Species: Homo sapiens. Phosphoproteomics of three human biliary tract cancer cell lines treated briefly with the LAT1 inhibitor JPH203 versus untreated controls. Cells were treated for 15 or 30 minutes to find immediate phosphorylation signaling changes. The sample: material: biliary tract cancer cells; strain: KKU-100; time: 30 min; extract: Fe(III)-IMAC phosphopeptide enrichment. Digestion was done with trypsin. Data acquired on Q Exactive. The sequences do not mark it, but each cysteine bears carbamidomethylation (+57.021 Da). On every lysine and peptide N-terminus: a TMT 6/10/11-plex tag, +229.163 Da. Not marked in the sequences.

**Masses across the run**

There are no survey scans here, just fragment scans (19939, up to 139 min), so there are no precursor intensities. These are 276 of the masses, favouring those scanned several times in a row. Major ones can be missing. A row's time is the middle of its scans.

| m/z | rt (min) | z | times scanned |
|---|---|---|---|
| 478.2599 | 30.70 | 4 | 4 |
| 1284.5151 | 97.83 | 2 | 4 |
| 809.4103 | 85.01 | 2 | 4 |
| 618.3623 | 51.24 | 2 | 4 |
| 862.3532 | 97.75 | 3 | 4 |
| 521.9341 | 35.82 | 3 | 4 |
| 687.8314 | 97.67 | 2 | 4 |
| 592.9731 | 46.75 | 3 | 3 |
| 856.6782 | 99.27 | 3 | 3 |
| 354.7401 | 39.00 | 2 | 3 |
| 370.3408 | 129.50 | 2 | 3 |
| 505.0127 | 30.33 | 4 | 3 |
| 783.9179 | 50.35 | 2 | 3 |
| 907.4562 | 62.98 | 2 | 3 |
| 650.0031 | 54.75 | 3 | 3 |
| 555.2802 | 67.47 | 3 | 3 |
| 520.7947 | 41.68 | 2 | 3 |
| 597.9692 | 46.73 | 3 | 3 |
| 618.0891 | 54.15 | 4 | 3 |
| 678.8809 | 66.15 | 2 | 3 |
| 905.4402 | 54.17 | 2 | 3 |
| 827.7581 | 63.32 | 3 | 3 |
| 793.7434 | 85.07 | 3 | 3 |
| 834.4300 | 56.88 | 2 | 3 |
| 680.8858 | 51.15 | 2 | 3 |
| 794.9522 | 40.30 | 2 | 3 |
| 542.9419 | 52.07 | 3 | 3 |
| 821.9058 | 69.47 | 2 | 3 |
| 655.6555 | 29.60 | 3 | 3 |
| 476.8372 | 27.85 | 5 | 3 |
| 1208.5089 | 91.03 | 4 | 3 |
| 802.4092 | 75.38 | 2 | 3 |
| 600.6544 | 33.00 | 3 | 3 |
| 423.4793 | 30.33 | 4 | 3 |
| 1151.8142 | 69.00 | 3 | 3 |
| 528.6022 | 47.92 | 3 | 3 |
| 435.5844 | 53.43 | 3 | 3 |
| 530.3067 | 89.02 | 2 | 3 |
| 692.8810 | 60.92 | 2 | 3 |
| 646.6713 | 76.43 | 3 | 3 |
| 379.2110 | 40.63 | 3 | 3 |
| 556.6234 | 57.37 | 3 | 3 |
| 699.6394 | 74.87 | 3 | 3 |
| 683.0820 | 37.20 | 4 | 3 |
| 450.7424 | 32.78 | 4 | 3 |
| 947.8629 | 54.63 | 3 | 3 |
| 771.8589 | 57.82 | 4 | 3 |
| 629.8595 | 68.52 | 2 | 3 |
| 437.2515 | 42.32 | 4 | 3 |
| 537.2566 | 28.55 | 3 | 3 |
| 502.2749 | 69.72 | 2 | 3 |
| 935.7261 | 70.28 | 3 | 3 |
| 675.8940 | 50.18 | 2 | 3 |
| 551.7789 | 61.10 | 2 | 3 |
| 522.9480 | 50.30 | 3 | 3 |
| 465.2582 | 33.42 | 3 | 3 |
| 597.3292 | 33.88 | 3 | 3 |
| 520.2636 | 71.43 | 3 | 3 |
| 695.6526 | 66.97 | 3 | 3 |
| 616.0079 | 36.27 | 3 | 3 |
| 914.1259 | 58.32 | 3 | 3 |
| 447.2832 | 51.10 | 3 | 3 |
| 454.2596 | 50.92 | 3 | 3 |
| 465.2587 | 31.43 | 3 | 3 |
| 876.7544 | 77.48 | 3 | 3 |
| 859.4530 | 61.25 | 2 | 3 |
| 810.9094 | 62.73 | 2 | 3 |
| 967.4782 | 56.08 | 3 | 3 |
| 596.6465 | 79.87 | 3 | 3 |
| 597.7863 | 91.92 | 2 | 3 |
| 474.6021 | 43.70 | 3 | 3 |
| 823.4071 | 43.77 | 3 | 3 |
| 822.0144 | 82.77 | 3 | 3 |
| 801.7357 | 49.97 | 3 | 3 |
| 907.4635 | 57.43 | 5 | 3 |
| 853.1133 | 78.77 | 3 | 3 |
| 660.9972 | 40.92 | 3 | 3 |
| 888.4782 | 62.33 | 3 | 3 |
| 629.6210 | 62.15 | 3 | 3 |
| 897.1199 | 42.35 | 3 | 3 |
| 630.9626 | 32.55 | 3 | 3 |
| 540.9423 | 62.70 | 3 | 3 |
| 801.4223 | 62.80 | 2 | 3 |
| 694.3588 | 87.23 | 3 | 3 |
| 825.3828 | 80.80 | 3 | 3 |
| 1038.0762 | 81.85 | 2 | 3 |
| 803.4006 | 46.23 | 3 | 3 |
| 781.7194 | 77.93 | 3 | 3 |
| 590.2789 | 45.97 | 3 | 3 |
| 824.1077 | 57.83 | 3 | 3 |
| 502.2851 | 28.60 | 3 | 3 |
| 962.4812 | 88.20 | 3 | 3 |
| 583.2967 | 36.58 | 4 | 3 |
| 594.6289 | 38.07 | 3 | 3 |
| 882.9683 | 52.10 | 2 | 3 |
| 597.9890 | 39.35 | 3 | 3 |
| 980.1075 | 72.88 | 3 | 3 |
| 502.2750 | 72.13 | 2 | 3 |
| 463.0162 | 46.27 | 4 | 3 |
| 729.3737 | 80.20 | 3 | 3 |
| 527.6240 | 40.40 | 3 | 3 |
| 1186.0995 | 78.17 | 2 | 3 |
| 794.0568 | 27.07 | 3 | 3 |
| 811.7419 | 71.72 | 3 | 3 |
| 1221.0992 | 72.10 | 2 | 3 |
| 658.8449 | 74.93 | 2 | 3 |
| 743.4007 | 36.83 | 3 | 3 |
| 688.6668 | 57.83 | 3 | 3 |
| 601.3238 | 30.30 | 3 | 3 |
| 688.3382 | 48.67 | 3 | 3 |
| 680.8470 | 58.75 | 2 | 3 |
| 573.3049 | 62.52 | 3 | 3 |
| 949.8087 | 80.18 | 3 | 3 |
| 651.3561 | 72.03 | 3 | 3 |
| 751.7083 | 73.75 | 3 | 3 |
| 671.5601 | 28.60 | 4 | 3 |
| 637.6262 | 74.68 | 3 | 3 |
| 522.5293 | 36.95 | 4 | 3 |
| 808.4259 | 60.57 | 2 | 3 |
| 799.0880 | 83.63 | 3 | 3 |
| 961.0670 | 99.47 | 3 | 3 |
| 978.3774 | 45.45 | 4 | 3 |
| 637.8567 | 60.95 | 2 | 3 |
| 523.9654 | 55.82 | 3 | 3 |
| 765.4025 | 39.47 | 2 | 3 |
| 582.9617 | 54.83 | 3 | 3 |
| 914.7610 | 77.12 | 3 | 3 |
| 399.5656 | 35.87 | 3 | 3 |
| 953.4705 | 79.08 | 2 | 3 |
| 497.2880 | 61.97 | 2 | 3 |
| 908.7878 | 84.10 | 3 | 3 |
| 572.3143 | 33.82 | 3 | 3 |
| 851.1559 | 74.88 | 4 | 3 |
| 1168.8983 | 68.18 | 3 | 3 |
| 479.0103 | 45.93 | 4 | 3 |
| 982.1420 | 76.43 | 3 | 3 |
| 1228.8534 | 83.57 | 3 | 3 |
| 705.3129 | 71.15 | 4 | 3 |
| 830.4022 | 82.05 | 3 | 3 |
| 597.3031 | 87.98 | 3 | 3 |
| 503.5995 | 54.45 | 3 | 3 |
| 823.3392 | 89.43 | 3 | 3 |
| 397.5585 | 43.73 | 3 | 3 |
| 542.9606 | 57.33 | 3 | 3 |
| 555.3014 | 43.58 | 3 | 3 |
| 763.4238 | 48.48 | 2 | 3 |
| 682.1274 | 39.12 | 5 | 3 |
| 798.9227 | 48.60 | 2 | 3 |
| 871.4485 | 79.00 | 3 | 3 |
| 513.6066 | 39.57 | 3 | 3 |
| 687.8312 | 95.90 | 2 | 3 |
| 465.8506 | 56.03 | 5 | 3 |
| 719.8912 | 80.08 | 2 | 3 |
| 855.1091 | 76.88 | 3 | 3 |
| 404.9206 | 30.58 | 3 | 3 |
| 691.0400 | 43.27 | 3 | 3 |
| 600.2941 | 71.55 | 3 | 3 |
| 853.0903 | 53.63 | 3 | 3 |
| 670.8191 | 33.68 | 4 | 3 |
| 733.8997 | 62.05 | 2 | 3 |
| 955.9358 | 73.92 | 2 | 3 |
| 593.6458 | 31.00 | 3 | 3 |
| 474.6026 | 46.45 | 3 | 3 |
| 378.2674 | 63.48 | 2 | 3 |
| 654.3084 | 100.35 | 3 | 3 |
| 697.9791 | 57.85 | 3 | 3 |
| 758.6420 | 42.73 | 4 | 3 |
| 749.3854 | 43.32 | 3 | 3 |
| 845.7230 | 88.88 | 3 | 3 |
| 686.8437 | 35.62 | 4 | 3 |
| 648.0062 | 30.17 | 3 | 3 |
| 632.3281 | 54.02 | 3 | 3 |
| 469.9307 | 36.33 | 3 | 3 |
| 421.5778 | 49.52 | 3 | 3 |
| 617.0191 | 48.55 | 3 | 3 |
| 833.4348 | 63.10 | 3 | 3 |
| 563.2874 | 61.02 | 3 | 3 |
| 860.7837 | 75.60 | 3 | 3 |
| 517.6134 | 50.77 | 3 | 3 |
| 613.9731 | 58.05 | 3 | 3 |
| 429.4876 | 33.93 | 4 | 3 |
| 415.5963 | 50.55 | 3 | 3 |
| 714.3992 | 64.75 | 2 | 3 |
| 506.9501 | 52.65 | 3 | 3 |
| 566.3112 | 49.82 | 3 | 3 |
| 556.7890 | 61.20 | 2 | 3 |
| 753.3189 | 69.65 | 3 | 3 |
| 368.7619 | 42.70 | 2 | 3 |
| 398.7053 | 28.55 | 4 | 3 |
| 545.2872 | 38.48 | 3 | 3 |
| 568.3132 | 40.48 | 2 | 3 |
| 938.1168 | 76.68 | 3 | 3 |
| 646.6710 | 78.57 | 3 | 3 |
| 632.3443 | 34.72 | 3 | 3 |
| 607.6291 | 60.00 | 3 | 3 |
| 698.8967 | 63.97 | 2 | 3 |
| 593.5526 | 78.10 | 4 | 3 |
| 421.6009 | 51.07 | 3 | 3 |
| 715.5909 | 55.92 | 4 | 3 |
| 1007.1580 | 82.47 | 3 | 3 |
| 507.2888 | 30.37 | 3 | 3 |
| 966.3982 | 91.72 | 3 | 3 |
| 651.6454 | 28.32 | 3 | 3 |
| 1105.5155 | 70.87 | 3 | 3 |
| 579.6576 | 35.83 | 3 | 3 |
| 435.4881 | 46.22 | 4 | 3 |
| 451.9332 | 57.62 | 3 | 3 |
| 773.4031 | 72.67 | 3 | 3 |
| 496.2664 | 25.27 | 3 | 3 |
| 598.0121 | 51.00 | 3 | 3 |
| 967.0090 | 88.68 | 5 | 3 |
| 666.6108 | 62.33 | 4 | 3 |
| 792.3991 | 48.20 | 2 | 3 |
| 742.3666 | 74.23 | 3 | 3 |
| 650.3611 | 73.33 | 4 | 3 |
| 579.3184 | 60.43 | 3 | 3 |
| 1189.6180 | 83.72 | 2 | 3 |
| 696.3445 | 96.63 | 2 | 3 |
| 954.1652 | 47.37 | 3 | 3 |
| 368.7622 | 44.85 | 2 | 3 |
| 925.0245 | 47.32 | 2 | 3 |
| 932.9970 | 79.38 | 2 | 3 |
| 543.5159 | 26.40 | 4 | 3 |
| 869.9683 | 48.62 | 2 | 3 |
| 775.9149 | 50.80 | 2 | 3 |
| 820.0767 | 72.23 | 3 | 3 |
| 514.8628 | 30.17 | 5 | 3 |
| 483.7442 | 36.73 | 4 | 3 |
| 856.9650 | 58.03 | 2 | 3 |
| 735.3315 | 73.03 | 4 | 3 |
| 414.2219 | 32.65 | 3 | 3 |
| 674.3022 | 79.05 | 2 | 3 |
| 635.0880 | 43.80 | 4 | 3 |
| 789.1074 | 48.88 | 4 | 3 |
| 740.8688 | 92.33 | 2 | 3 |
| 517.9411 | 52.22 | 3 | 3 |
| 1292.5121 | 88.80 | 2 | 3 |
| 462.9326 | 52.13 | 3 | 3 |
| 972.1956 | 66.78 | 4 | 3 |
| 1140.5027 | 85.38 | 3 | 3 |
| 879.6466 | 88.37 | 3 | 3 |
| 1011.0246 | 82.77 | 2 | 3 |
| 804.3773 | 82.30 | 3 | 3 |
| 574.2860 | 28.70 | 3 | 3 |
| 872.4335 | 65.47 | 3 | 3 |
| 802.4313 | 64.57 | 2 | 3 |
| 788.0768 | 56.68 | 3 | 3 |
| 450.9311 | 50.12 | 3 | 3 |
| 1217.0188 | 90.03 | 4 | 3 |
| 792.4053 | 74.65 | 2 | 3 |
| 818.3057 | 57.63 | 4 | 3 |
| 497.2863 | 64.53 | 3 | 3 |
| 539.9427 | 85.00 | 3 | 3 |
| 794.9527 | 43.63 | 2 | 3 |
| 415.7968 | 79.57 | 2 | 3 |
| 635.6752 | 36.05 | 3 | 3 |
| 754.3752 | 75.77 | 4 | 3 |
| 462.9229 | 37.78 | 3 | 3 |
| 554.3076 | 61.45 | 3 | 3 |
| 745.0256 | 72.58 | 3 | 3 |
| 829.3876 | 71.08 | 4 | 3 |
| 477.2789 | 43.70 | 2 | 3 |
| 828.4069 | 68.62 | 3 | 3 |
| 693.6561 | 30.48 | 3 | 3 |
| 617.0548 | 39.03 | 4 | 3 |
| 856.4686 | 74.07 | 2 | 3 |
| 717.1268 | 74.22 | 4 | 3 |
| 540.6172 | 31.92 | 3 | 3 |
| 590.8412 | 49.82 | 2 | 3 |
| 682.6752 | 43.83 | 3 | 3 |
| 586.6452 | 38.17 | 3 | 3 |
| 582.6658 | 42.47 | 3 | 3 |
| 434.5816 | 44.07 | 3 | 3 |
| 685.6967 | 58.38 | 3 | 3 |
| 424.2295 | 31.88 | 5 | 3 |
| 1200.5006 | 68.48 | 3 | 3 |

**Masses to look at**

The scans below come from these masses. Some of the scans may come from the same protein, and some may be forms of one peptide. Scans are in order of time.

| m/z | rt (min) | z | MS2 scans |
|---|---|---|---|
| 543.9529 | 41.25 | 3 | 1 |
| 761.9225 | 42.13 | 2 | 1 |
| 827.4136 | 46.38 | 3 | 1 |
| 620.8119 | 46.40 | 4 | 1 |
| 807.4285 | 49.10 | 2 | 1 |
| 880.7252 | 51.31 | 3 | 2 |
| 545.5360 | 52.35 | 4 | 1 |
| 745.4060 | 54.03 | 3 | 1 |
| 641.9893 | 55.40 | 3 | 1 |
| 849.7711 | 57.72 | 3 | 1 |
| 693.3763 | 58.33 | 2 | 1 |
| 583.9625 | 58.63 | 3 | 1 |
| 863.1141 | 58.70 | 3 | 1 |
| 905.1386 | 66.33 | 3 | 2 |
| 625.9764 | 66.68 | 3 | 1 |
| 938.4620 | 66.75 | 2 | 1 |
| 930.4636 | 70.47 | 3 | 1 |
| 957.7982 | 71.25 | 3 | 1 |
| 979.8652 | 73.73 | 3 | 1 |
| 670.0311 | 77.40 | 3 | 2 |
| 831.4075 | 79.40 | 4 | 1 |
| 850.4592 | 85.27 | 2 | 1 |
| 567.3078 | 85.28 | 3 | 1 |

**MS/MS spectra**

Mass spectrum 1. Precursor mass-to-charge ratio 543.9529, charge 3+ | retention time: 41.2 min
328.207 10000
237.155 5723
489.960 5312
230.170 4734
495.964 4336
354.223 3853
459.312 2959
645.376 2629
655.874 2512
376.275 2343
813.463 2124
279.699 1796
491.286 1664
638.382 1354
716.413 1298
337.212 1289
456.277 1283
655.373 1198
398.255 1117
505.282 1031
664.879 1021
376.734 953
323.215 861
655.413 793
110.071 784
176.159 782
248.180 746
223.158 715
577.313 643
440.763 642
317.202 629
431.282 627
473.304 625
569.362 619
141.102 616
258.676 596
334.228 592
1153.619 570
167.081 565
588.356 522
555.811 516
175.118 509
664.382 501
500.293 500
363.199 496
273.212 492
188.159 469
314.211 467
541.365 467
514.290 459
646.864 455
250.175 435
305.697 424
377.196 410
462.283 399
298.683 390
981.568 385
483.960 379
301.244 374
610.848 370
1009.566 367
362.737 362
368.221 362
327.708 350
Ions assigned: 376.275 (y1), 317.202 (b1), 473.304 (b2), 237.155 (b2++), 377.196 (b4++), 459.312 (y2-CH4SO), 588.356 (y3-CH4SO), 645.376 (y4-CH4SO), 716.413 (y5-CH4SO), 813.463 (y6-CH4SO), 456.277 (b2-NH3), 569.362 (b3-NH3), 655.413 (b4-H3PO4), 328.207 (b4-H3PO4++), 376.734 (b5-H3PO4++), 440.763 (b7-H3PO4++), 1009.566 (b8-H3PO4), 505.282 (b8-H3PO4++), 230.170 (cleaved tag)
Candidates, best first:
1) SRLS[Phospho]PAGEM[Oxidation]K, 0.99
Source protein: Bcl-2-like protein 13 (BCL2L13, Q9BXK5)

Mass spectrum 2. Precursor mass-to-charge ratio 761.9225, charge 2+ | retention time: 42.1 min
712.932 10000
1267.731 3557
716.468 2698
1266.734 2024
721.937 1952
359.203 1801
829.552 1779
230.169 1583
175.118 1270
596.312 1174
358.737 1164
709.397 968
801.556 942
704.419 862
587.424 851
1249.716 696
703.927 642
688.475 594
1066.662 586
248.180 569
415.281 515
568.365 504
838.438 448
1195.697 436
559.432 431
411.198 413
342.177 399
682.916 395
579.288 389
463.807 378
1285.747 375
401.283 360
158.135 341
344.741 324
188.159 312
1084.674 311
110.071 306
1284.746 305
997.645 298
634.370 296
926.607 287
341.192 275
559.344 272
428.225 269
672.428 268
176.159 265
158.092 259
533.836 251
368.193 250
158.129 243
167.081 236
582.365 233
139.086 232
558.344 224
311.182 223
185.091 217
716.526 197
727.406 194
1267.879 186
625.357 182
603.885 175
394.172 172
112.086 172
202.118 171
Ions assigned: 175.118 (y1), 359.203 (y3), 587.424 (b1), 716.468 (b2), 829.552 (b3), 926.607 (b4), 463.807 (b4++), 997.645 (b5), 158.092 (y1-NH3), 341.192 (y3-H2O), 342.177 (y3-NH3), 428.225 (y4-H3PO4), 596.312 (y6-H3PO4), 709.397 (y7-H3PO4), 838.438 (y8-H3PO4), 1066.662 (b6-H3PO4), 533.836 (b6-H3PO4++), 582.365 (b7-H3PO4++), 559.432 (a1), 688.475 (a2), 801.556 (a3), 712.932 (precursor-H3PO4++), 167.081 (internal PS-H2O), 185.091 (internal PS), 112.086 (immonium R-NH3), 230.169 (cleaved tag)
Candidates, best first:
1) KEIPAS[Phospho]PSR, 0.99
Source protein: G2 and S phase-expressed protein 1 (GTSE1, Q9NYZ3)

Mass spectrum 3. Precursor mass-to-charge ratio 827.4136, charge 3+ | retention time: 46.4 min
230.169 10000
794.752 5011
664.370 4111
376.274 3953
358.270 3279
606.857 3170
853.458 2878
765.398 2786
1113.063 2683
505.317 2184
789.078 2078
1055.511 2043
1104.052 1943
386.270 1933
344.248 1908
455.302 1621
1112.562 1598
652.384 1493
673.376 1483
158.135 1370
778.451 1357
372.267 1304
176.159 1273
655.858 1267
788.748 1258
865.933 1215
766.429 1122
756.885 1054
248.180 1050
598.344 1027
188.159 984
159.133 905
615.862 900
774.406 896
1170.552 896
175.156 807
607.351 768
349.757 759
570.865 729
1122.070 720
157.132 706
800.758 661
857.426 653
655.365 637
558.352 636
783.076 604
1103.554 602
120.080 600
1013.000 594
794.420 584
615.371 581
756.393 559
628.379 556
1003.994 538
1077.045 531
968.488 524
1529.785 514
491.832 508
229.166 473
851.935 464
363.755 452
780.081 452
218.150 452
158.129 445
Ions assigned: 376.274 (y1), 505.317 (y2), 652.384 (y3), 766.429 (y4), 853.458 (y5), 968.488 (y6), 1055.511 (y7), 1170.552 (y8), 386.270 (b1), 372.267 (b2++), 756.885 (b9++), 363.755 (b2-NH3++), 455.302 (b4-H3PO4++), 606.857 (b7-H3PO4++), 664.370 (b8-H3PO4++), 1529.785 (b10-H3PO4), 765.398 (b10-H3PO4++), 865.933 (b12-H3PO4++), 1003.994 (b14-H3PO4++), 358.270 (a1), 794.752 (precursor-H3PO4+++), 120.080 (immonium F), 230.169 (cleaved tag)
Candidates, best first:
1) RKPS[Phospho]TSDDSDSNFEK, 0.90
2) RKPSTS[Phospho]DDSDSNFEK, 0.05
The peaks do not settle the modification site.
Source protein: DNA topoisomerase 2-alpha (TOP2A, P11388)

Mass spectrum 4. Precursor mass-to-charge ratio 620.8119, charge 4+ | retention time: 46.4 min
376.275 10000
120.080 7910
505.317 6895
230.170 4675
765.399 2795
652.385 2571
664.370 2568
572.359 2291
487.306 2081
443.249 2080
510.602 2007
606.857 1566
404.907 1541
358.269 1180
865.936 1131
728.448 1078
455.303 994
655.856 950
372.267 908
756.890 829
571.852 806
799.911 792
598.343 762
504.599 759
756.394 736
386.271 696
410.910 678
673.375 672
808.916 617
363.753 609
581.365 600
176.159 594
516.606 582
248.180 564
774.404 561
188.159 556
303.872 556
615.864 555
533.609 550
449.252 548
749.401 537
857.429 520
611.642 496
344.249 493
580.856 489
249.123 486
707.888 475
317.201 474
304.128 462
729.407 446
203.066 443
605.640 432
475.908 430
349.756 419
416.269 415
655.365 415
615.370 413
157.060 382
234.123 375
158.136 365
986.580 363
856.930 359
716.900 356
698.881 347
Same neutral mass as scan 3, at another charge and at about the same time. Recurring here: scan 3's b1, b2++, y1, y2 and y3.
Ions assigned: 376.275 (y1), 505.317 (y2), 652.385 (y3), 386.271 (b1), 372.267 (b2++), 475.908 (b8+++), 487.306 (y2-H2O), 749.401 (y4-NH3), 363.753 (b2-NH3++), 455.303 (b4-H3PO4++), 606.857 (b7-H3PO4++), 664.370 (b8-H3PO4++), 707.888 (b9-H3PO4++), 765.399 (b10-H3PO4++), 808.916 (b11-H3PO4++), 865.936 (b12-H3PO4++), 203.066 (internal SD), 120.080 (immonium F), 230.170 (cleaved tag)
Candidates, best first:
1) RKPS[Phospho]TSDDSDSNFEK, 0.80
2) RKPSTS[Phospho]DDSDSNFEK, 0.10
3) RKPST[Phospho]SDDSDSNFEK, 0.05
The peaks do not settle the modification site.
Source protein: DNA topoisomerase 2-alpha (TOP2A, P11388)

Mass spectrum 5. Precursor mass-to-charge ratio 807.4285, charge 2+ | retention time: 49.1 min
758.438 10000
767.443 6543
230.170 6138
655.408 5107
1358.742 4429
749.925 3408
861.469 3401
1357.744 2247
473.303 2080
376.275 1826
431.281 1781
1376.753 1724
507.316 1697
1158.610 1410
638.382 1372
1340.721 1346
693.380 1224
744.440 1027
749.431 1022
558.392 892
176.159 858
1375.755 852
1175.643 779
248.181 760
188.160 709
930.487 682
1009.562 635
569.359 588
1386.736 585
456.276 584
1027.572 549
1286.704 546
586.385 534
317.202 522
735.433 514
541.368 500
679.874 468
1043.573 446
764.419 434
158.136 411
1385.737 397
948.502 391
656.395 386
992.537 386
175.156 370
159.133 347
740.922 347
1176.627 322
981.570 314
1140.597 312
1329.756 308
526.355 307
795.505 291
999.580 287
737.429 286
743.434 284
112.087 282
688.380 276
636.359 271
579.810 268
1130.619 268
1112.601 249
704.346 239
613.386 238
Against scan 1, the neutral mass is about 15.99 Da lighter. Shared peaks include scan 1's b1, b2 and y1.
Ions assigned: 376.275 (y1), 507.316 (y2), 636.359 (y3), 693.380 (y4), 764.419 (y5), 861.469 (y6), 317.202 (b1), 473.303 (b2), 586.385 (b3), 930.487 (y7-H3PO4), 1043.573 (y8-H3PO4), 456.276 (b2-NH3), 569.359 (b3-NH3), 655.408 (b4-H3PO4), 1009.562 (b8-H3PO4), 1140.597 (b9-H3PO4), 558.392 (a3), 758.438 (precursor-H3PO4++), 112.087 (immonium R-NH3), 230.170 (cleaved tag)
Candidates, best first:
1) SRLS[Phospho]PAGEMK, 0.99
Source protein: Bcl-2-like protein 13 (BCL2L13, Q9BXK5)

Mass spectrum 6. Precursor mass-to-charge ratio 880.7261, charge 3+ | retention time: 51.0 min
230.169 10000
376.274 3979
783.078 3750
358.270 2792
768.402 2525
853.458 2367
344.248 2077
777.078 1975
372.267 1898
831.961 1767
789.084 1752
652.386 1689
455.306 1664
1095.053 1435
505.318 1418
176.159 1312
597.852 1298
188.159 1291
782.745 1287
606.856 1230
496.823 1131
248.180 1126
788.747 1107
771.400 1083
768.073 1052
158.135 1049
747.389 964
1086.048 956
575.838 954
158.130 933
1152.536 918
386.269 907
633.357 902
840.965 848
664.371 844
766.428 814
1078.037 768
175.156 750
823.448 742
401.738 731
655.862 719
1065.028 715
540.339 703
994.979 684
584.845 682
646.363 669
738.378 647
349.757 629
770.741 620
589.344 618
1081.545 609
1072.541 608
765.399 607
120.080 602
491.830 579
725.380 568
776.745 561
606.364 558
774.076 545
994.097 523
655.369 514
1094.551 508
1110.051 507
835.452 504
Against scan 3, the neutral mass is about 159.94 Da heavier. Recurring here: scan 3's b1, b2++, y1, y2, y3 and y4.
Ions assigned: 376.274 (y1), 505.318 (y2), 652.386 (y3), 766.428 (y4), 386.269 (b1), 372.267 (b2++), 835.452 (y5-H3PO4), 455.306 (b4-H3PO4++), 606.856 (b7-H3PO4++), 664.371 (b8-H3PO4++), 120.080 (immonium F), 230.169 (cleaved tag)
Candidates, best first:
1) RKPS[Phospho]TSDDS[Phospho]DS[Phospho]NFEK, 0.75
2) RKPSTS[Phospho]DDS[Phospho]DS[Phospho]NFEK, 0.10
3) RKPS[Phospho]TS[Phospho]DDS[Phospho]DSNFEK, 0.05
The peaks do not settle the modification site.
Source protein: DNA topoisomerase 2-alpha (TOP2A, P11388)

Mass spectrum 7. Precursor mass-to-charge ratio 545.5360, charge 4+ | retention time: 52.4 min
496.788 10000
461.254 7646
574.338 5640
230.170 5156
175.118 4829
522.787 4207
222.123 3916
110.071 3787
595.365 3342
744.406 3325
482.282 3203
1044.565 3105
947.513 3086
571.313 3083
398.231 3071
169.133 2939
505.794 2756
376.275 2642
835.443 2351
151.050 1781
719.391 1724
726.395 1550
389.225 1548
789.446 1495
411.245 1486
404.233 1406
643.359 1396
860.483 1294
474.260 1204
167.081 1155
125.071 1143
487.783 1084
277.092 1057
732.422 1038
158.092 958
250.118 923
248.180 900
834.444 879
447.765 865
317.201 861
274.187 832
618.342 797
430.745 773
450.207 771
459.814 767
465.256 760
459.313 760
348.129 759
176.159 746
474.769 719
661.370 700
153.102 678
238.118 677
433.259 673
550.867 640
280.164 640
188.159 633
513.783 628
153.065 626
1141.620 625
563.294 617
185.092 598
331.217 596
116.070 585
Ions assigned: 175.118 (y1), 274.187 (y2), 411.245 (y3), 482.282 (y4), 595.365 (y5), 732.422 (y6), 789.446 (y7), 860.483 (y8), 430.745 (y8++), 947.513 (y9), 474.260 (y9++), 1044.565 (y10), 522.787 (y10++), 1141.620 (y11), 571.313 (y11++), 317.201 (b1), 404.233 (b2), 461.254 (b3), 574.338 (b4), 661.370 (b5), 158.092 (y1-NH3), 465.256 (y4-NH3), 513.783 (y10-H2O++), 643.359 (b5-H2O), 744.406 (b6-H3PO4), 433.259 (a3), 167.081 (internal PS-H2O), 185.092 (internal PS), 450.207 (internal PSAGH), 563.294 (internal PSAGHL), 110.071 (immonium H), 230.170 (cleaved tag)
Candidates, best first:
1) SSGLST[Phospho]PVPPSAGHLAHVR, 0.95
Source protein: KN motif and ankyrin repeat domain-containing protein 2 (KANK2, Q63ZY3)

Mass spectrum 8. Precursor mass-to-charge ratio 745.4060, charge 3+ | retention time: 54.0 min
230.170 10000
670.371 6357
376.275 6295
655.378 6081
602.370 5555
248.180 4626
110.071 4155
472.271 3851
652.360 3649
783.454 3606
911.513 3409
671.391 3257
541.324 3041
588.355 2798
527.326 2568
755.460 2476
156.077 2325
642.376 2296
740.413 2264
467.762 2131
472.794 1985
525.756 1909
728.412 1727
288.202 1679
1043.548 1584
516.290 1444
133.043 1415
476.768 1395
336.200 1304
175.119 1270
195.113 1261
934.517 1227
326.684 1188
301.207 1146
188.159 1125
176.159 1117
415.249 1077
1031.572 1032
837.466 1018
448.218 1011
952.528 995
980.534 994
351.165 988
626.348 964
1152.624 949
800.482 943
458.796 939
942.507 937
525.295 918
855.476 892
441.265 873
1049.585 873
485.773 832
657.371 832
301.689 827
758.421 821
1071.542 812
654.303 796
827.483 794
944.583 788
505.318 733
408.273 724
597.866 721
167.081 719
Ions assigned: 376.275 (y1), 588.355 (y3), 408.273 (b3++), 944.583 (b4), 472.794 (b4++), 541.324 (b5++), 597.866 (b6++), 655.378 (b7++), 657.371 (y4-H3PO4), 728.412 (y5-H3PO4), 827.483 (y6-H3PO4), 942.507 (y7-H3PO4), 110.071 (immonium H), 230.170 (cleaved tag)
Candidates, best first:
1) VKEEHLDVAS[Phospho]PDK, 0.99
Source protein: Lethal(3)malignant brain tumor-like protein 2 (L3MBTL2, Q969R5)

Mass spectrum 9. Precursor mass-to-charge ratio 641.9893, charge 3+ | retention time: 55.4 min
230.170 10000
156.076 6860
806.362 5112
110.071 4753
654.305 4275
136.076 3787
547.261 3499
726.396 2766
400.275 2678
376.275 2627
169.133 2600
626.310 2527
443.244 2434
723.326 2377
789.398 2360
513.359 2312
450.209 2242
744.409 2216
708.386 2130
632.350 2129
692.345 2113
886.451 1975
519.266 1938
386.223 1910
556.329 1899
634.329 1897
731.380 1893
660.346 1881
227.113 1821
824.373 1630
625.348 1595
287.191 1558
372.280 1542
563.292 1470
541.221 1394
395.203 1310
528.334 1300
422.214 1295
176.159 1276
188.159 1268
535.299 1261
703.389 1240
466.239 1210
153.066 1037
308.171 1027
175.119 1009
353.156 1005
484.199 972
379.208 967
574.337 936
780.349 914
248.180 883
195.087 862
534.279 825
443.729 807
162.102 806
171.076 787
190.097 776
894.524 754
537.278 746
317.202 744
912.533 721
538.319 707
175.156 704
Compared with scan 7, the neutral mass is about 255.17 Da lighter. Recurring here: that scan's b1. Moved by the same mass: scan 7's y3 to 156.076 (y1 here), y4 to 227.113 (y2 here), y7 to 534.279 (y5 here), y9 to 692.345 (y7 here), y10 to 789.398 (y8 here).
Ions assigned: 156.076 (y1), 227.113 (y2), 534.279 (y5), 692.345 (y7), 789.398 (y8), 395.203 (y8++), 886.451 (y9), 443.729 (y9++), 317.202 (b1), 484.199 (b2), 541.221 (b3), 654.305 (b4), 386.223 (b2-H3PO4), 443.244 (b3-H3PO4), 556.329 (b4-H3PO4), 723.326 (b5-H2O), 744.409 (b6-H3PO4), 824.373 (b6-H2O), 626.310 (a4), 308.171 (internal GHL), 353.156 (internal SAGH), 379.208 (internal AGHL), 450.209 (internal PSAGH), 547.261 (internal PPSAGH), 563.292 (internal PSAGHL), 110.071 (immonium H), 230.170 (cleaved tag)
Candidates, best first:
1) SS[Phospho]GLSTPVPPSAGHLAH, 0.98
Source protein: KN motif and ankyrin repeat domain-containing protein 2 (KANK2, Q63ZY3)

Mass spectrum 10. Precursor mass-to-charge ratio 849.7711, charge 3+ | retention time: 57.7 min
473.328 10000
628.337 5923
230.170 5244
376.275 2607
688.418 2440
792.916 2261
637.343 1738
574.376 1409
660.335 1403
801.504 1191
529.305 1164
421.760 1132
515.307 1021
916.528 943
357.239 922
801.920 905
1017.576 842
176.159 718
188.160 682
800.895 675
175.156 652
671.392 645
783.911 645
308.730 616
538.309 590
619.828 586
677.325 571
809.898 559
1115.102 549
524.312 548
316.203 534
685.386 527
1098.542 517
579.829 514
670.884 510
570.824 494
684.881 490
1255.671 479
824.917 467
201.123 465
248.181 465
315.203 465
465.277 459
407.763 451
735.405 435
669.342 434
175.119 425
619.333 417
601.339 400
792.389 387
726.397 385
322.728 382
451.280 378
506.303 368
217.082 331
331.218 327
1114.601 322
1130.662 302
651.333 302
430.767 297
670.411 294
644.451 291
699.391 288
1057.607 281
Ions assigned: 376.275 (y1), 473.328 (y2), 574.376 (y3), 688.418 (y4), 801.504 (y5), 916.528 (y6), 1017.576 (y7), 1130.662 (y8), 644.451 (b2), 322.728 (b2++), 670.411 (y4-H2O), 671.392 (y4-NH3), 357.239 (b3-H3PO4++), 421.760 (b4-H3PO4++), 465.277 (b5-H3PO4++), 1057.607 (b6-H3PO4), 529.305 (b6-H3PO4++), 660.335 (b8-H3PO4++), 824.917 (b11-H3PO4++), 217.082 (internal ES), 230.170 (cleaved tag)
Candidates, best first:
1) GKS[Phospho]ESQM[Oxidation]DITDINTPK, 0.95
Source protein: Neprilysin (MME, P08473)

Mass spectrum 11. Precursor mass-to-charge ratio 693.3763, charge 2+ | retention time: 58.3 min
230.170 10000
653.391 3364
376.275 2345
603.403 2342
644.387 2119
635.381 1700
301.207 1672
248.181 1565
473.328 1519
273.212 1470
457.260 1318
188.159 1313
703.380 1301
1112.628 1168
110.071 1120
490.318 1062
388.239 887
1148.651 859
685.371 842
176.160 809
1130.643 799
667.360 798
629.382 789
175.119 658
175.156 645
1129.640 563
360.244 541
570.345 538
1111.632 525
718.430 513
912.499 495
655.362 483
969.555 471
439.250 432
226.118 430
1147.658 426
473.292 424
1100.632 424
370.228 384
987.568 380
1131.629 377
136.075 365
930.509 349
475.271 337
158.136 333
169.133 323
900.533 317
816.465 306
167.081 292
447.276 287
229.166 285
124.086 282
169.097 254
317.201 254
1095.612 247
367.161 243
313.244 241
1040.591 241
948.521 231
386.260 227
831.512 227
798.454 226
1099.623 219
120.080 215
Ions assigned: 376.275 (y1), 490.318 (y2), 603.403 (y3), 718.430 (y4), 831.512 (y5), 301.207 (b1), 388.239 (b2), 473.292 (y2-NH3), 900.533 (y6-H3PO4), 987.568 (y7-H3PO4), 370.228 (b2-H2O), 457.260 (b3-H3PO4), 570.345 (b4-H3PO4), 685.371 (b5-H3PO4), 798.454 (b6-H3PO4), 912.499 (b7-H3PO4), 273.212 (a1), 360.244 (a2), 644.387 (precursor-H3PO4++), 230.170 (cleaved tag)
Candidates, best first:
1) ASS[Phospho]LDLNK, 0.98
Source protein: RalBP1-associated Eps domain-containing protein 2 (REPS2, Q8NFH8)

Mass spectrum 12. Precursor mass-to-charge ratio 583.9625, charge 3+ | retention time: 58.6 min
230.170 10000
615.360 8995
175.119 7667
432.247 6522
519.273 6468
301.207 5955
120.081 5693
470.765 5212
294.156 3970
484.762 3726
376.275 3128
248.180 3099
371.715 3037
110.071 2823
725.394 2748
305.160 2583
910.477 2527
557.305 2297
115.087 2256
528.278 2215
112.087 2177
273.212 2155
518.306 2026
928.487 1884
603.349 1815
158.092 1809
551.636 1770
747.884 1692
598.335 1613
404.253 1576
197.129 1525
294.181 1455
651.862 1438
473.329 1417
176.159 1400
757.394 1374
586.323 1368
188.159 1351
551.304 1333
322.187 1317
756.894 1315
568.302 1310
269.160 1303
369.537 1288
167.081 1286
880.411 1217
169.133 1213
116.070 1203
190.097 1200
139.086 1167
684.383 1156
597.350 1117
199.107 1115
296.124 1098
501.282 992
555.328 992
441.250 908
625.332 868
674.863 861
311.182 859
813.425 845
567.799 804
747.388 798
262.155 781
Ions assigned: 175.119 (y1), 322.187 (y2), 518.306 (y4), 615.360 (y5), 301.207 (b1), 432.247 (b2), 586.323 (b4), 371.715 (b5++), 484.762 (b7++), 158.092 (y1-NH3), 305.160 (y2-NH3), 501.282 (y4-NH3), 598.335 (y5-NH3), 684.383 (y6-H3PO4), 813.425 (y7-H3PO4), 910.477 (y8-H3PO4), 725.394 (b5-NH3), 519.273 (b8-H3PO4++), 567.799 (b9-H3PO4++), 273.212 (a1), 404.253 (a2), 551.304 (precursor-H3PO4+++), 169.133 (internal PV-CO), 197.129 (internal PV), 294.181 (internal PPV), 311.182 (internal PGR), 441.250 (internal PPVF), 112.087 (immonium R-NH3), 120.081 (immonium F), 230.170 (cleaved tag), 551.636 (precursor-H3PO4+++ M+1)
Candidates, best first:
1) AMPGRPES[Phospho]PPVFR, 0.99
Source protein: KN motif and ankyrin repeat domain-containing protein 2 (KANK2, Q63ZY3)

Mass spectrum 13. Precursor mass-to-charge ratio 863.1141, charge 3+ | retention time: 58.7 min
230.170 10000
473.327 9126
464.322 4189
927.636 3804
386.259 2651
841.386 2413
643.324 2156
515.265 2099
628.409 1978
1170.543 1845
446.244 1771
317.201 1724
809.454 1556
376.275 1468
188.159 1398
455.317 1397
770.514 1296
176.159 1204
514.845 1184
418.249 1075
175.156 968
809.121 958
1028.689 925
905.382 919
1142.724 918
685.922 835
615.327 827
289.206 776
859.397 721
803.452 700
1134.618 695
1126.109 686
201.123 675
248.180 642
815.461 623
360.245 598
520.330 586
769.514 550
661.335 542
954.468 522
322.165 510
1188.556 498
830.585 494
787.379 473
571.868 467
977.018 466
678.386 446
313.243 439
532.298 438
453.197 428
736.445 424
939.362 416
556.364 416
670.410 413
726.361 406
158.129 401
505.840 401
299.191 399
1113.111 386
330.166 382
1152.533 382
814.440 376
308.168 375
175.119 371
Ions assigned: 376.275 (y1), 473.327 (y2), 830.585 (y3), 927.636 (y4), 464.322 (y4++), 1028.689 (y5), 514.845 (y5++), 1142.724 (y6), 571.868 (y6++), 628.409 (y7++), 685.922 (y8++), 736.445 (y9++), 317.201 (b1), 446.244 (b2), 455.317 (y2-H2O), 505.840 (y5-H2O++), 515.265 (b3-H3PO4), 643.324 (b4-H3PO4), 905.382 (b6-H3PO4), 939.362 (b6-CH4SO), 289.206 (a1), 418.249 (a2), 330.166 (internal DIT), 556.364 (internal TPK), 670.410 (internal NTPK), 230.170 (cleaved tag)
Candidates, best first:
1) SES[Phospho]QM[Oxidation]DITDINTPKPK, 0.99
Source protein: Neprilysin (MME, P08473)

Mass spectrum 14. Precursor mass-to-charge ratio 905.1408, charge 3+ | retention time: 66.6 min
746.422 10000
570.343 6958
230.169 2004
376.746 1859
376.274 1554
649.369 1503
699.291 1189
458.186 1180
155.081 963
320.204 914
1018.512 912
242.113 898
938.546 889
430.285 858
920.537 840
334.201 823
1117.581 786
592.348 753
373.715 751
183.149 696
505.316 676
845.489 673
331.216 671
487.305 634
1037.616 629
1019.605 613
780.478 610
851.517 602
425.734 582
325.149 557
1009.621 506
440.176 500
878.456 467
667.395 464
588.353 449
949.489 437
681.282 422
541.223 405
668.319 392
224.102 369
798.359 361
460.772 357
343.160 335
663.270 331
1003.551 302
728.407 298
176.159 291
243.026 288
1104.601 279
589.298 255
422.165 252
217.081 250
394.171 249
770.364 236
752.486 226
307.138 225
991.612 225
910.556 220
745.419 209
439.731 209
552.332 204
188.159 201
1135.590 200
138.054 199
Ions assigned: none made
Candidates, best first: no confident match

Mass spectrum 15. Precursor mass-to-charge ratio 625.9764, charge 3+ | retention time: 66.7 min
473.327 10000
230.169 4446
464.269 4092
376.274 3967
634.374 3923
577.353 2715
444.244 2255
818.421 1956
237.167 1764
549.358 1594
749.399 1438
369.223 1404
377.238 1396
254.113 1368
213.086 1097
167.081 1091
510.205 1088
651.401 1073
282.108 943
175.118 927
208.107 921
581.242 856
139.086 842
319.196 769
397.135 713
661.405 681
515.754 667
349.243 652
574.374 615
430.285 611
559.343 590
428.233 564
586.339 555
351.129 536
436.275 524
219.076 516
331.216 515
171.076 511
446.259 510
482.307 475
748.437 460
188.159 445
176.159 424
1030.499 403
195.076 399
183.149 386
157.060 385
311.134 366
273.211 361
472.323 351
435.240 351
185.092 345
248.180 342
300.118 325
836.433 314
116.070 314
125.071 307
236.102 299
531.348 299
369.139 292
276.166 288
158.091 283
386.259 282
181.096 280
Ions assigned: 376.274 (y1), 473.327 (y2), 237.167 (y2++), 574.374 (y3), 661.405 (y4), 748.437 (y5), 377.238 (b1), 464.269 (b2), 577.353 (b3), 634.374 (b4), 749.399 (b5), 446.259 (b2-H2O), 559.343 (b3-H2O), 818.421 (b6-H3PO4), 1030.499 (b8-H3PO4), 349.243 (a1), 436.275 (a2), 549.358 (a3), 185.092 (internal PD-CO), 213.086 (internal PD), 282.108 (internal PDS-H2O), 300.118 (internal PDS), 230.169 (cleaved tag)
Candidates, best first:
1) FSIGDS[Phospho]PDSSTPK, 0.99
Source protein: G2 and S phase-expressed protein 1 (GTSE1, Q9NYZ3)

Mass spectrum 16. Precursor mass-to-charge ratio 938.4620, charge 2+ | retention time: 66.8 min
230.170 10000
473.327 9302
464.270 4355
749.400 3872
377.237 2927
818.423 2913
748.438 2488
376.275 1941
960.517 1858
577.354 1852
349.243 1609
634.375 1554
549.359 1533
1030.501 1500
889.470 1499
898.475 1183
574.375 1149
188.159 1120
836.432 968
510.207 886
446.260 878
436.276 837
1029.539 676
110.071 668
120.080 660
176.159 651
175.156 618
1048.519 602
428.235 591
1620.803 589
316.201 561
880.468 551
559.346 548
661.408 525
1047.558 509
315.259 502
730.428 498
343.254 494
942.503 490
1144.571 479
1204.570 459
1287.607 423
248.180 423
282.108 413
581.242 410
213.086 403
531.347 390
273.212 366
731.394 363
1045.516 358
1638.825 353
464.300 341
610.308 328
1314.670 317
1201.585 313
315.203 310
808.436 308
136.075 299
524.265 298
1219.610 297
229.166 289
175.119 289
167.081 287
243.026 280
The same neutral mass as scan 15, at another charge and at about the same time. Shared peaks include that scan's b3, b4, b5, y1, y2, y3, y4 and y5.
Ions assigned: 376.275 (y1), 473.327 (y2), 574.375 (y3), 661.408 (y4), 748.438 (y5), 960.517 (y7), 377.237 (b1), 464.270 (b2), 577.354 (b3), 634.375 (b4), 749.400 (b5), 730.428 (y5-H2O), 942.503 (y7-H2O), 1029.539 (y8-H3PO4), 1144.571 (y9-H3PO4), 1201.585 (y10-H3PO4), 1314.670 (y11-H3PO4), 446.260 (b2-H2O), 559.346 (b3-H2O), 731.394 (b5-H2O), 818.423 (b6-H3PO4), 1030.501 (b8-H3PO4), 1204.570 (b10-H3PO4), 349.243 (a1), 436.276 (a2), 549.359 (a3), 889.470 (precursor-H3PO4++), 213.086 (internal PD), 120.080 (immonium F), 230.170 (cleaved tag)
Candidates, best first:
1) FSIGDS[Phospho]PDSSTPK, 0.99
Source protein: G2 and S phase-expressed protein 1 (GTSE1, Q9NYZ3)

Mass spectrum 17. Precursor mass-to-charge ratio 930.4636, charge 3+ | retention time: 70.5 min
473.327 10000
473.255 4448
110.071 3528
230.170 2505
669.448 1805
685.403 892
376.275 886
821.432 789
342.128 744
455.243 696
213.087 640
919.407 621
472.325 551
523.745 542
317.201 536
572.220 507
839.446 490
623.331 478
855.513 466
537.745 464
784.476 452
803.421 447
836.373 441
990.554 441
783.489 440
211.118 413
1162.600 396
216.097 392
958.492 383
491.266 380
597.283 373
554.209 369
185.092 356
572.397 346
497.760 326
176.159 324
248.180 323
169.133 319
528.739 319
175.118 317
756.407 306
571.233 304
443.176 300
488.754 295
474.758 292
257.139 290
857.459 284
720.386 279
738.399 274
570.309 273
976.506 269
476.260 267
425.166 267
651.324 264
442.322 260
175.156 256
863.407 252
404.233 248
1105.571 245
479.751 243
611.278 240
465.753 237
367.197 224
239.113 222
Ions assigned: 376.275 (y1), 473.327 (y2), 572.397 (y3), 669.448 (y4), 783.489 (y5), 317.201 (b1), 404.233 (b2), 571.233 (b3), 836.373 (b6), 537.745 (b8++), 611.278 (b9++), 473.255 (b3-H3PO4), 570.309 (b4-H3PO4), 738.399 (b6-H3PO4), 839.446 (b7-H3PO4), 919.407 (b7-H2O), 976.506 (b8-H3PO4), 488.754 (b8-H3PO4++), 528.739 (b8-H2O++), 185.092 (internal PD-CO), 211.118 (internal TH-CO), 213.087 (internal PD), 216.097 (internal TN), 239.113 (internal TH), 342.128 (internal PDE), 367.197 (internal PPAT), 443.176 (internal PDET), 572.220 (internal PDETE), 651.324 (internal PPATHF), 110.071 (immonium H), 230.170 (cleaved tag)
Candidates, best first:
1) SSS[Phospho]PPATHFPDETEITNPVPK, 0.95
Source protein: DNA topoisomerase 2-alpha (TOP2A, P11388)

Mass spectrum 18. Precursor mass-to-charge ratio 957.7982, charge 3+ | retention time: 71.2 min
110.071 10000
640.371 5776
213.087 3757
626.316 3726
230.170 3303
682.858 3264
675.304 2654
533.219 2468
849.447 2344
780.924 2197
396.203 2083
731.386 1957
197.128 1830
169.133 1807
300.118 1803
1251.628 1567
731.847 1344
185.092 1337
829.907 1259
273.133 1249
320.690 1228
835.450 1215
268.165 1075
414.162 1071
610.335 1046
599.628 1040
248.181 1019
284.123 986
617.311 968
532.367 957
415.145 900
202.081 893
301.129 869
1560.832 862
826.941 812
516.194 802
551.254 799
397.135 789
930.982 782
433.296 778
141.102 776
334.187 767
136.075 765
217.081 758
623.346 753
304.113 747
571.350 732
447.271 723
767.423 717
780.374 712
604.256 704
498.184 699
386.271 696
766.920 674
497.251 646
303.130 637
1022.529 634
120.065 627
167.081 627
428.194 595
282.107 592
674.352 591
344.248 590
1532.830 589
Ions assigned: 120.065 (y1), 533.219 (y5), 604.256 (y6), 386.271 (b1), 571.350 (b3), 675.304 (b10++), 731.847 (b11++), 780.374 (b12++), 829.907 (b13++), 217.081 (y2-NH3), 303.130 (y3-H2O), 304.113 (y3-NH3), 516.194 (y5-NH3), 640.371 (b4-H3PO4), 320.690 (b4-H3PO4++), 1251.628 (b10-H3PO4), 626.316 (b10-H3PO4++), 682.858 (b11-H3PO4++), 731.386 (b12-H3PO4++), 1560.832 (b13-H3PO4), 780.924 (b13-H3PO4++), 849.447 (b14-H3PO4++), 930.982 (b15-H3PO4++), 167.081 (internal SP-H2O), 169.133 (internal PV-CO), 185.092 (internal SP), 197.128 (internal PV), 202.081 (internal SN), 213.087 (internal PD), 268.165 (internal PVA), 273.133 (internal HY-CO), 282.107 (internal SPD-H2O), 284.123 (internal APD), 300.118 (internal SPD), 301.129 (internal HY), 334.187 (internal PVH), 414.162 (internal PDSN), 447.271 (internal LPVH), 497.251 (internal PVHY), 610.335 (internal PVHYI), 110.071 (immonium H), 136.075 (immonium Y), 230.170 (cleaved tag)
Candidates, best first:
1) RGQS[Phospho]PQSSPDLPVHYIPVAPDSNT, 0.95
Source protein: C-X-C motif chemokine 16 (CXCL16, Q9H2A7)

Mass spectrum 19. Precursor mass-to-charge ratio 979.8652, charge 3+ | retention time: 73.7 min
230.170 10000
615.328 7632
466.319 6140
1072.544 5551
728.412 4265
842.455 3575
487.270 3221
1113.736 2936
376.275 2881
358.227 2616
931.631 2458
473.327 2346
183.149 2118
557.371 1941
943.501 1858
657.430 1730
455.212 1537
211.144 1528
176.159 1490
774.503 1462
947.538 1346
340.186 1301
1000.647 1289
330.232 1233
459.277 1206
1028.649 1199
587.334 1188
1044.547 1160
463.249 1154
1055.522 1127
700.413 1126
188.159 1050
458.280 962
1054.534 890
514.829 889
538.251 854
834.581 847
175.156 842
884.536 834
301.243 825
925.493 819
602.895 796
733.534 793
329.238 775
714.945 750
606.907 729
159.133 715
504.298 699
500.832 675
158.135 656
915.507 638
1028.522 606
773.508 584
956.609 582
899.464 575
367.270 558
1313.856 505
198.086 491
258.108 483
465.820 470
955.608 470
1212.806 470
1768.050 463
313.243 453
Ions assigned: 376.275 (y1), 733.534 (y2), 367.270 (y2++), 834.581 (y3), 931.631 (y4), 466.319 (y4++), 358.227 (b1), 487.270 (b2), 615.328 (b3), 728.412 (b4), 842.455 (b5), 943.501 (b6), 1072.544 (b7), 1000.647 (y5-H3PO4), 500.832 (y5-H3PO4++), 1113.736 (y6-H3PO4), 557.371 (y6-H3PO4++), 1212.806 (y7-H3PO4), 606.907 (y7-H3PO4++), 1313.856 (y8-H3PO4), 657.430 (y8-H3PO4++), 714.945 (y9-H3PO4++), 1768.050 (y12-H3PO4), 884.536 (y12-H3PO4++), 925.493 (b6-H2O), 1054.534 (b7-H2O), 1055.522 (b7-NH3), 330.232 (a1), 459.277 (a2), 587.334 (a3), 700.413 (a4), 915.507 (a6), 1044.547 (a7), 183.149 (internal PL-CO), 211.144 (internal PL), 258.108 (internal EQ), 340.186 (internal EPL), 455.212 (internal PLED), 230.170 (cleaved tag)
Candidates, best first:
1) QEQINTEPLEDTVLS[Phospho]PTKK, 0.99
Source protein: DNA-directed RNA polymerase I subunit RPA34 (POLR1G, O15446)

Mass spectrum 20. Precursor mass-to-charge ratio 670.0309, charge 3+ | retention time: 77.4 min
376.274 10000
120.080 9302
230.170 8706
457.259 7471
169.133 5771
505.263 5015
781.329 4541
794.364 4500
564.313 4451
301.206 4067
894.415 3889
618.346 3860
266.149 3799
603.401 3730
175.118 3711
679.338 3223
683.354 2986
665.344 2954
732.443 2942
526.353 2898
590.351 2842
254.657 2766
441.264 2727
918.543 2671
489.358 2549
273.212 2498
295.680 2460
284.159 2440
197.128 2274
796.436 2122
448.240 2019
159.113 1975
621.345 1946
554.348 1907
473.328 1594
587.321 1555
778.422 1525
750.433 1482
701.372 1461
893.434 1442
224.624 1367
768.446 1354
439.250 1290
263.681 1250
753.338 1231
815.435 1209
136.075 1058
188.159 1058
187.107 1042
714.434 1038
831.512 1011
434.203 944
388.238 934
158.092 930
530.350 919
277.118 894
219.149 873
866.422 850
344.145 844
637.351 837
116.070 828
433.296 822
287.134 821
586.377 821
Ions assigned: 376.274 (y1), 489.358 (y2), 603.401 (y3), 732.443 (y4), 831.512 (y5), 918.543 (y6), 301.206 (b1), 388.238 (b2), 781.329 (b5), 894.415 (b6), 586.377 (y3-NH3), 714.434 (y4-H2O), 457.259 (b3-H3PO4), 683.354 (b5-H3PO4), 796.436 (b6-H3PO4), 273.212 (a1), 753.338 (a5), 866.422 (a6), 266.149 (internal PVS-H2O), 284.159 (internal PVS), 439.250 (internal ELPV), 230.170 (cleaved tag)
Candidates, best first:
1) ASS[Phospho]PELPVSVENIK, 0.98
Source protein: Lethal(3)malignant brain tumor-like protein 2 (L3MBTL2, Q969R5)

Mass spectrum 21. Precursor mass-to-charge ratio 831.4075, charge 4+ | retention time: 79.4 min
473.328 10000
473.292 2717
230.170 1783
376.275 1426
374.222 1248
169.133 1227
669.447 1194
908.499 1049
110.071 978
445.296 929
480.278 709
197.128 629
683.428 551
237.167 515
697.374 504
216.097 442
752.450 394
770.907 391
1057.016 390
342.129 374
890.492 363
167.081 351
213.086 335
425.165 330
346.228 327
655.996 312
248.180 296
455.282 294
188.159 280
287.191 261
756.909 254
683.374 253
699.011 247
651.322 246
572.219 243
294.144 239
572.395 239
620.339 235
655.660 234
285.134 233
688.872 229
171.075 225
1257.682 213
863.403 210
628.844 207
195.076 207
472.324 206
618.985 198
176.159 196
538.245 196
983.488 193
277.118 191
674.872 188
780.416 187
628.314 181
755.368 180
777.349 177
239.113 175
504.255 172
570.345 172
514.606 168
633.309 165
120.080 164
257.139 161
Ions assigned: 376.275 (y1), 473.328 (y2), 237.167 (y2++), 572.395 (y3), 669.447 (y4), 287.191 (b1), 374.222 (b2), 473.292 (b3), 570.345 (b4), 683.428 (b5), 455.282 (b3-H2O), 752.450 (b6-H3PO4), 755.368 (b13-H3PO4++), 346.228 (a2), 445.296 (a3), 169.133 (internal VP-CO), 197.128 (internal VP), 213.086 (internal PD), 216.097 (internal TN), 239.113 (internal TH), 257.139 (internal HF-CO), 285.134 (internal HF), 342.129 (internal PDE), 504.255 (internal PPATH), 572.219 (internal PDETE), 651.322 (internal PPATHF), 110.071 (immonium H), 120.080 (immonium F), 230.170 (cleaved tag)
Candidates, best first:
1) GSVPLS[Phospho]SS[Phospho]PPATHFPDETEITNPVPK, 0.30
2) GSVPLSS[Phospho]S[Phospho]PPATHFPDETEITNPVPK, 0.20
3) GSVPLSSS[Phospho]PPAT[Phospho]HFPDETEITNPVPK, 0.10
4) GSVPLS[Phospho]S[Phospho]SPPATHFPDETEITNPVPK, 0.05
The peaks do not settle the modification site.
Source protein: DNA topoisomerase 2-alpha (TOP2A, P11388), if the peptide is right

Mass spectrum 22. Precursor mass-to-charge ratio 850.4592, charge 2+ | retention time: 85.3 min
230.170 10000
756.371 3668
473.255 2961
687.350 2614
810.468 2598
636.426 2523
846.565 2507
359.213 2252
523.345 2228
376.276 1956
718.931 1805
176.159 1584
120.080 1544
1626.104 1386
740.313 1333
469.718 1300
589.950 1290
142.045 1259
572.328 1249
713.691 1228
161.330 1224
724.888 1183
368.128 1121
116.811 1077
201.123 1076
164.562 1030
Ions assigned: 523.345 (y2), 636.426 (y3), 846.565 (y5), 359.213 (b1), 473.255 (b2), 572.328 (b3), 687.350 (b4), 756.371 (b5-H3PO4), 718.931 (b9-H3PO4++), 120.080 (immonium F), 230.170 (cleaved tag)
Candidates, best first:
1) ENVDS[Phospho]PLLKF, 0.99
Source protein: G2 and S phase-expressed protein 1 (GTSE1, Q9NYZ3)

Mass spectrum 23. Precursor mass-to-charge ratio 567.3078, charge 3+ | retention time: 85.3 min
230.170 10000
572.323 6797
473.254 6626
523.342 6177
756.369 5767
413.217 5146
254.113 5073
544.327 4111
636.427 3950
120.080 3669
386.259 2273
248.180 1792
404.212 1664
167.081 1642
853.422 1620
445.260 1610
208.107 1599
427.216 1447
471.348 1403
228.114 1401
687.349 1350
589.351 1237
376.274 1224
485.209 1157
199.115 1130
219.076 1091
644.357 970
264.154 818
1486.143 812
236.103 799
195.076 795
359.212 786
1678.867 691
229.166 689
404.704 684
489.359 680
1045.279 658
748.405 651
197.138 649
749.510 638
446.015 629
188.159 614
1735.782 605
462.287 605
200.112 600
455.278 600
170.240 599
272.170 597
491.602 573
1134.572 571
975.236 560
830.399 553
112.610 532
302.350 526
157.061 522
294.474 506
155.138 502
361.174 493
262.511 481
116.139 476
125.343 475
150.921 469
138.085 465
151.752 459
The same neutral mass as scan 22, at another charge and at about the same time. Recurring here: scan 22's b1, b2, b3, b4, y2 and y3.
Ions assigned: 523.342 (y2), 636.427 (y3), 749.510 (y4), 359.212 (b1), 473.254 (b2), 572.323 (b3), 687.349 (b4), 756.369 (b5-H3PO4), 853.422 (b6-H3PO4), 445.260 (a2), 544.327 (a3), 471.348 (internal LK), 120.080 (immonium F), 230.170 (cleaved tag)
Candidates, best first:
1) ENVDS[Phospho]PLLKF, 0.99
Source protein: G2 and S phase-expressed protein 1 (GTSE1, Q9NYZ3)

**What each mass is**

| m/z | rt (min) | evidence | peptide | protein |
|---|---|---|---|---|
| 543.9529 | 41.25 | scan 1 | SRLS[Phospho]PAGEM[Oxidation]K | BCL2L13 |
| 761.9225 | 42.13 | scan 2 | KEIPAS[Phospho]PSR | GTSE1 |
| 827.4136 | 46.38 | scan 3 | RKPS[Phospho]TSDDSDSNFEK (site uncertain) | TOP2A |
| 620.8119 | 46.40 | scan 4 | RKPS[Phospho]TSDDSDSNFEK (site uncertain) | TOP2A |
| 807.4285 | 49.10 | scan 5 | SRLS[Phospho]PAGEMK | BCL2L13 |
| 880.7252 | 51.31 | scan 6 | RKPS[Phospho]TSDDS[Phospho]DS[Phospho]NFEK (site uncertain) | TOP2A |
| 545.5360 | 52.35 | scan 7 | SSGLST[Phospho]PVPPSAGHLAHVR | KANK2 |
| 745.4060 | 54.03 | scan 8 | VKEEHLDVAS[Phospho]PDK | L3MBTL2 |
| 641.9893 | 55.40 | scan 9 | SS[Phospho]GLSTPVPPSAGHLAH | KANK2 |
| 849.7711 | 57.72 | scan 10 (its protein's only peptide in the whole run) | GKS[Phospho]ESQM[Oxidation]DITDINTPK | MME (rests on one peptide) |
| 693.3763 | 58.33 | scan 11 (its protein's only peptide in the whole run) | ASS[Phospho]LDLNK | REPS2 (rests on one peptide) |
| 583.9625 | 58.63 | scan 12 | AMPGRPES[Phospho]PPVFR | KANK2 |
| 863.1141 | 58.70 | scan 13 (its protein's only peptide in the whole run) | SES[Phospho]QM[Oxidation]DITDINTPKPK | MME (rests on one peptide) |
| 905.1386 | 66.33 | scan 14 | no label | - |
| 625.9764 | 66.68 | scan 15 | FSIGDS[Phospho]PDSSTPK | GTSE1 |
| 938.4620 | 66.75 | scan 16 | FSIGDS[Phospho]PDSSTPK | GTSE1 |
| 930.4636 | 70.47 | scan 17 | SSS[Phospho]PPATHFPDETEITNPVPK | TOP2A |
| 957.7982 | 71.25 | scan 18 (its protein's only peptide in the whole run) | RGQS[Phospho]PQSSPDLPVHYIPVAPDSNT | CXCL16 (rests on one peptide) |
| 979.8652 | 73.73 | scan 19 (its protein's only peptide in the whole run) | QEQINTEPLEDTVLS[Phospho]PTKK | POLR1G (rests on one peptide) |
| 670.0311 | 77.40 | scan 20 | ASS[Phospho]PELPVSVENIK | L3MBTL2 |
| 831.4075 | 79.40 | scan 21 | GSVPLS[Phospho]SS[Phospho]PPATHFPDETEITNPVPK (only a guess) | TOP2A, if the peptide is right |
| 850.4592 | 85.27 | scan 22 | ENVDS[Phospho]PLLKF | GTSE1 |
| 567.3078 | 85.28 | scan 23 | ENVDS[Phospho]PLLKF | GTSE1 |

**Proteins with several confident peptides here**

- Scans 2, 15, 16, 22 and 23: 3 peptides of G2 and S phase-expressed protein 1 (GTSE1, Q9NYZ3). These scans cover residues 257-265, 475-487 and 730-739 of its 739 residues.
- Scans 3, 4, 6 and 17: 2 peptides of DNA topoisomerase 2-alpha (TOP2A, P11388). These scans cover residues 1391-1411 and 1466-1480 of its 1531 residues. Scan 21 may belong here too.
- Scans 7, 9 and 12: 3 peptides of KN motif and ankyrin repeat domain-containing protein 2 (KANK2, Q63ZY3). These scans cover residues 171-189 and 368-380 of its 851 residues.
- Scans 8 and 20: 2 peptides of Lethal(3)malignant brain tumor-like protein 2 (L3MBTL2, Q969R5). These scans cover residues 674-700 of its 705 residues.
- Scans 10 and 13: 2 peptides of Neprilysin (MME, P08473). These scans cover residues 2-19 of its 750 residues.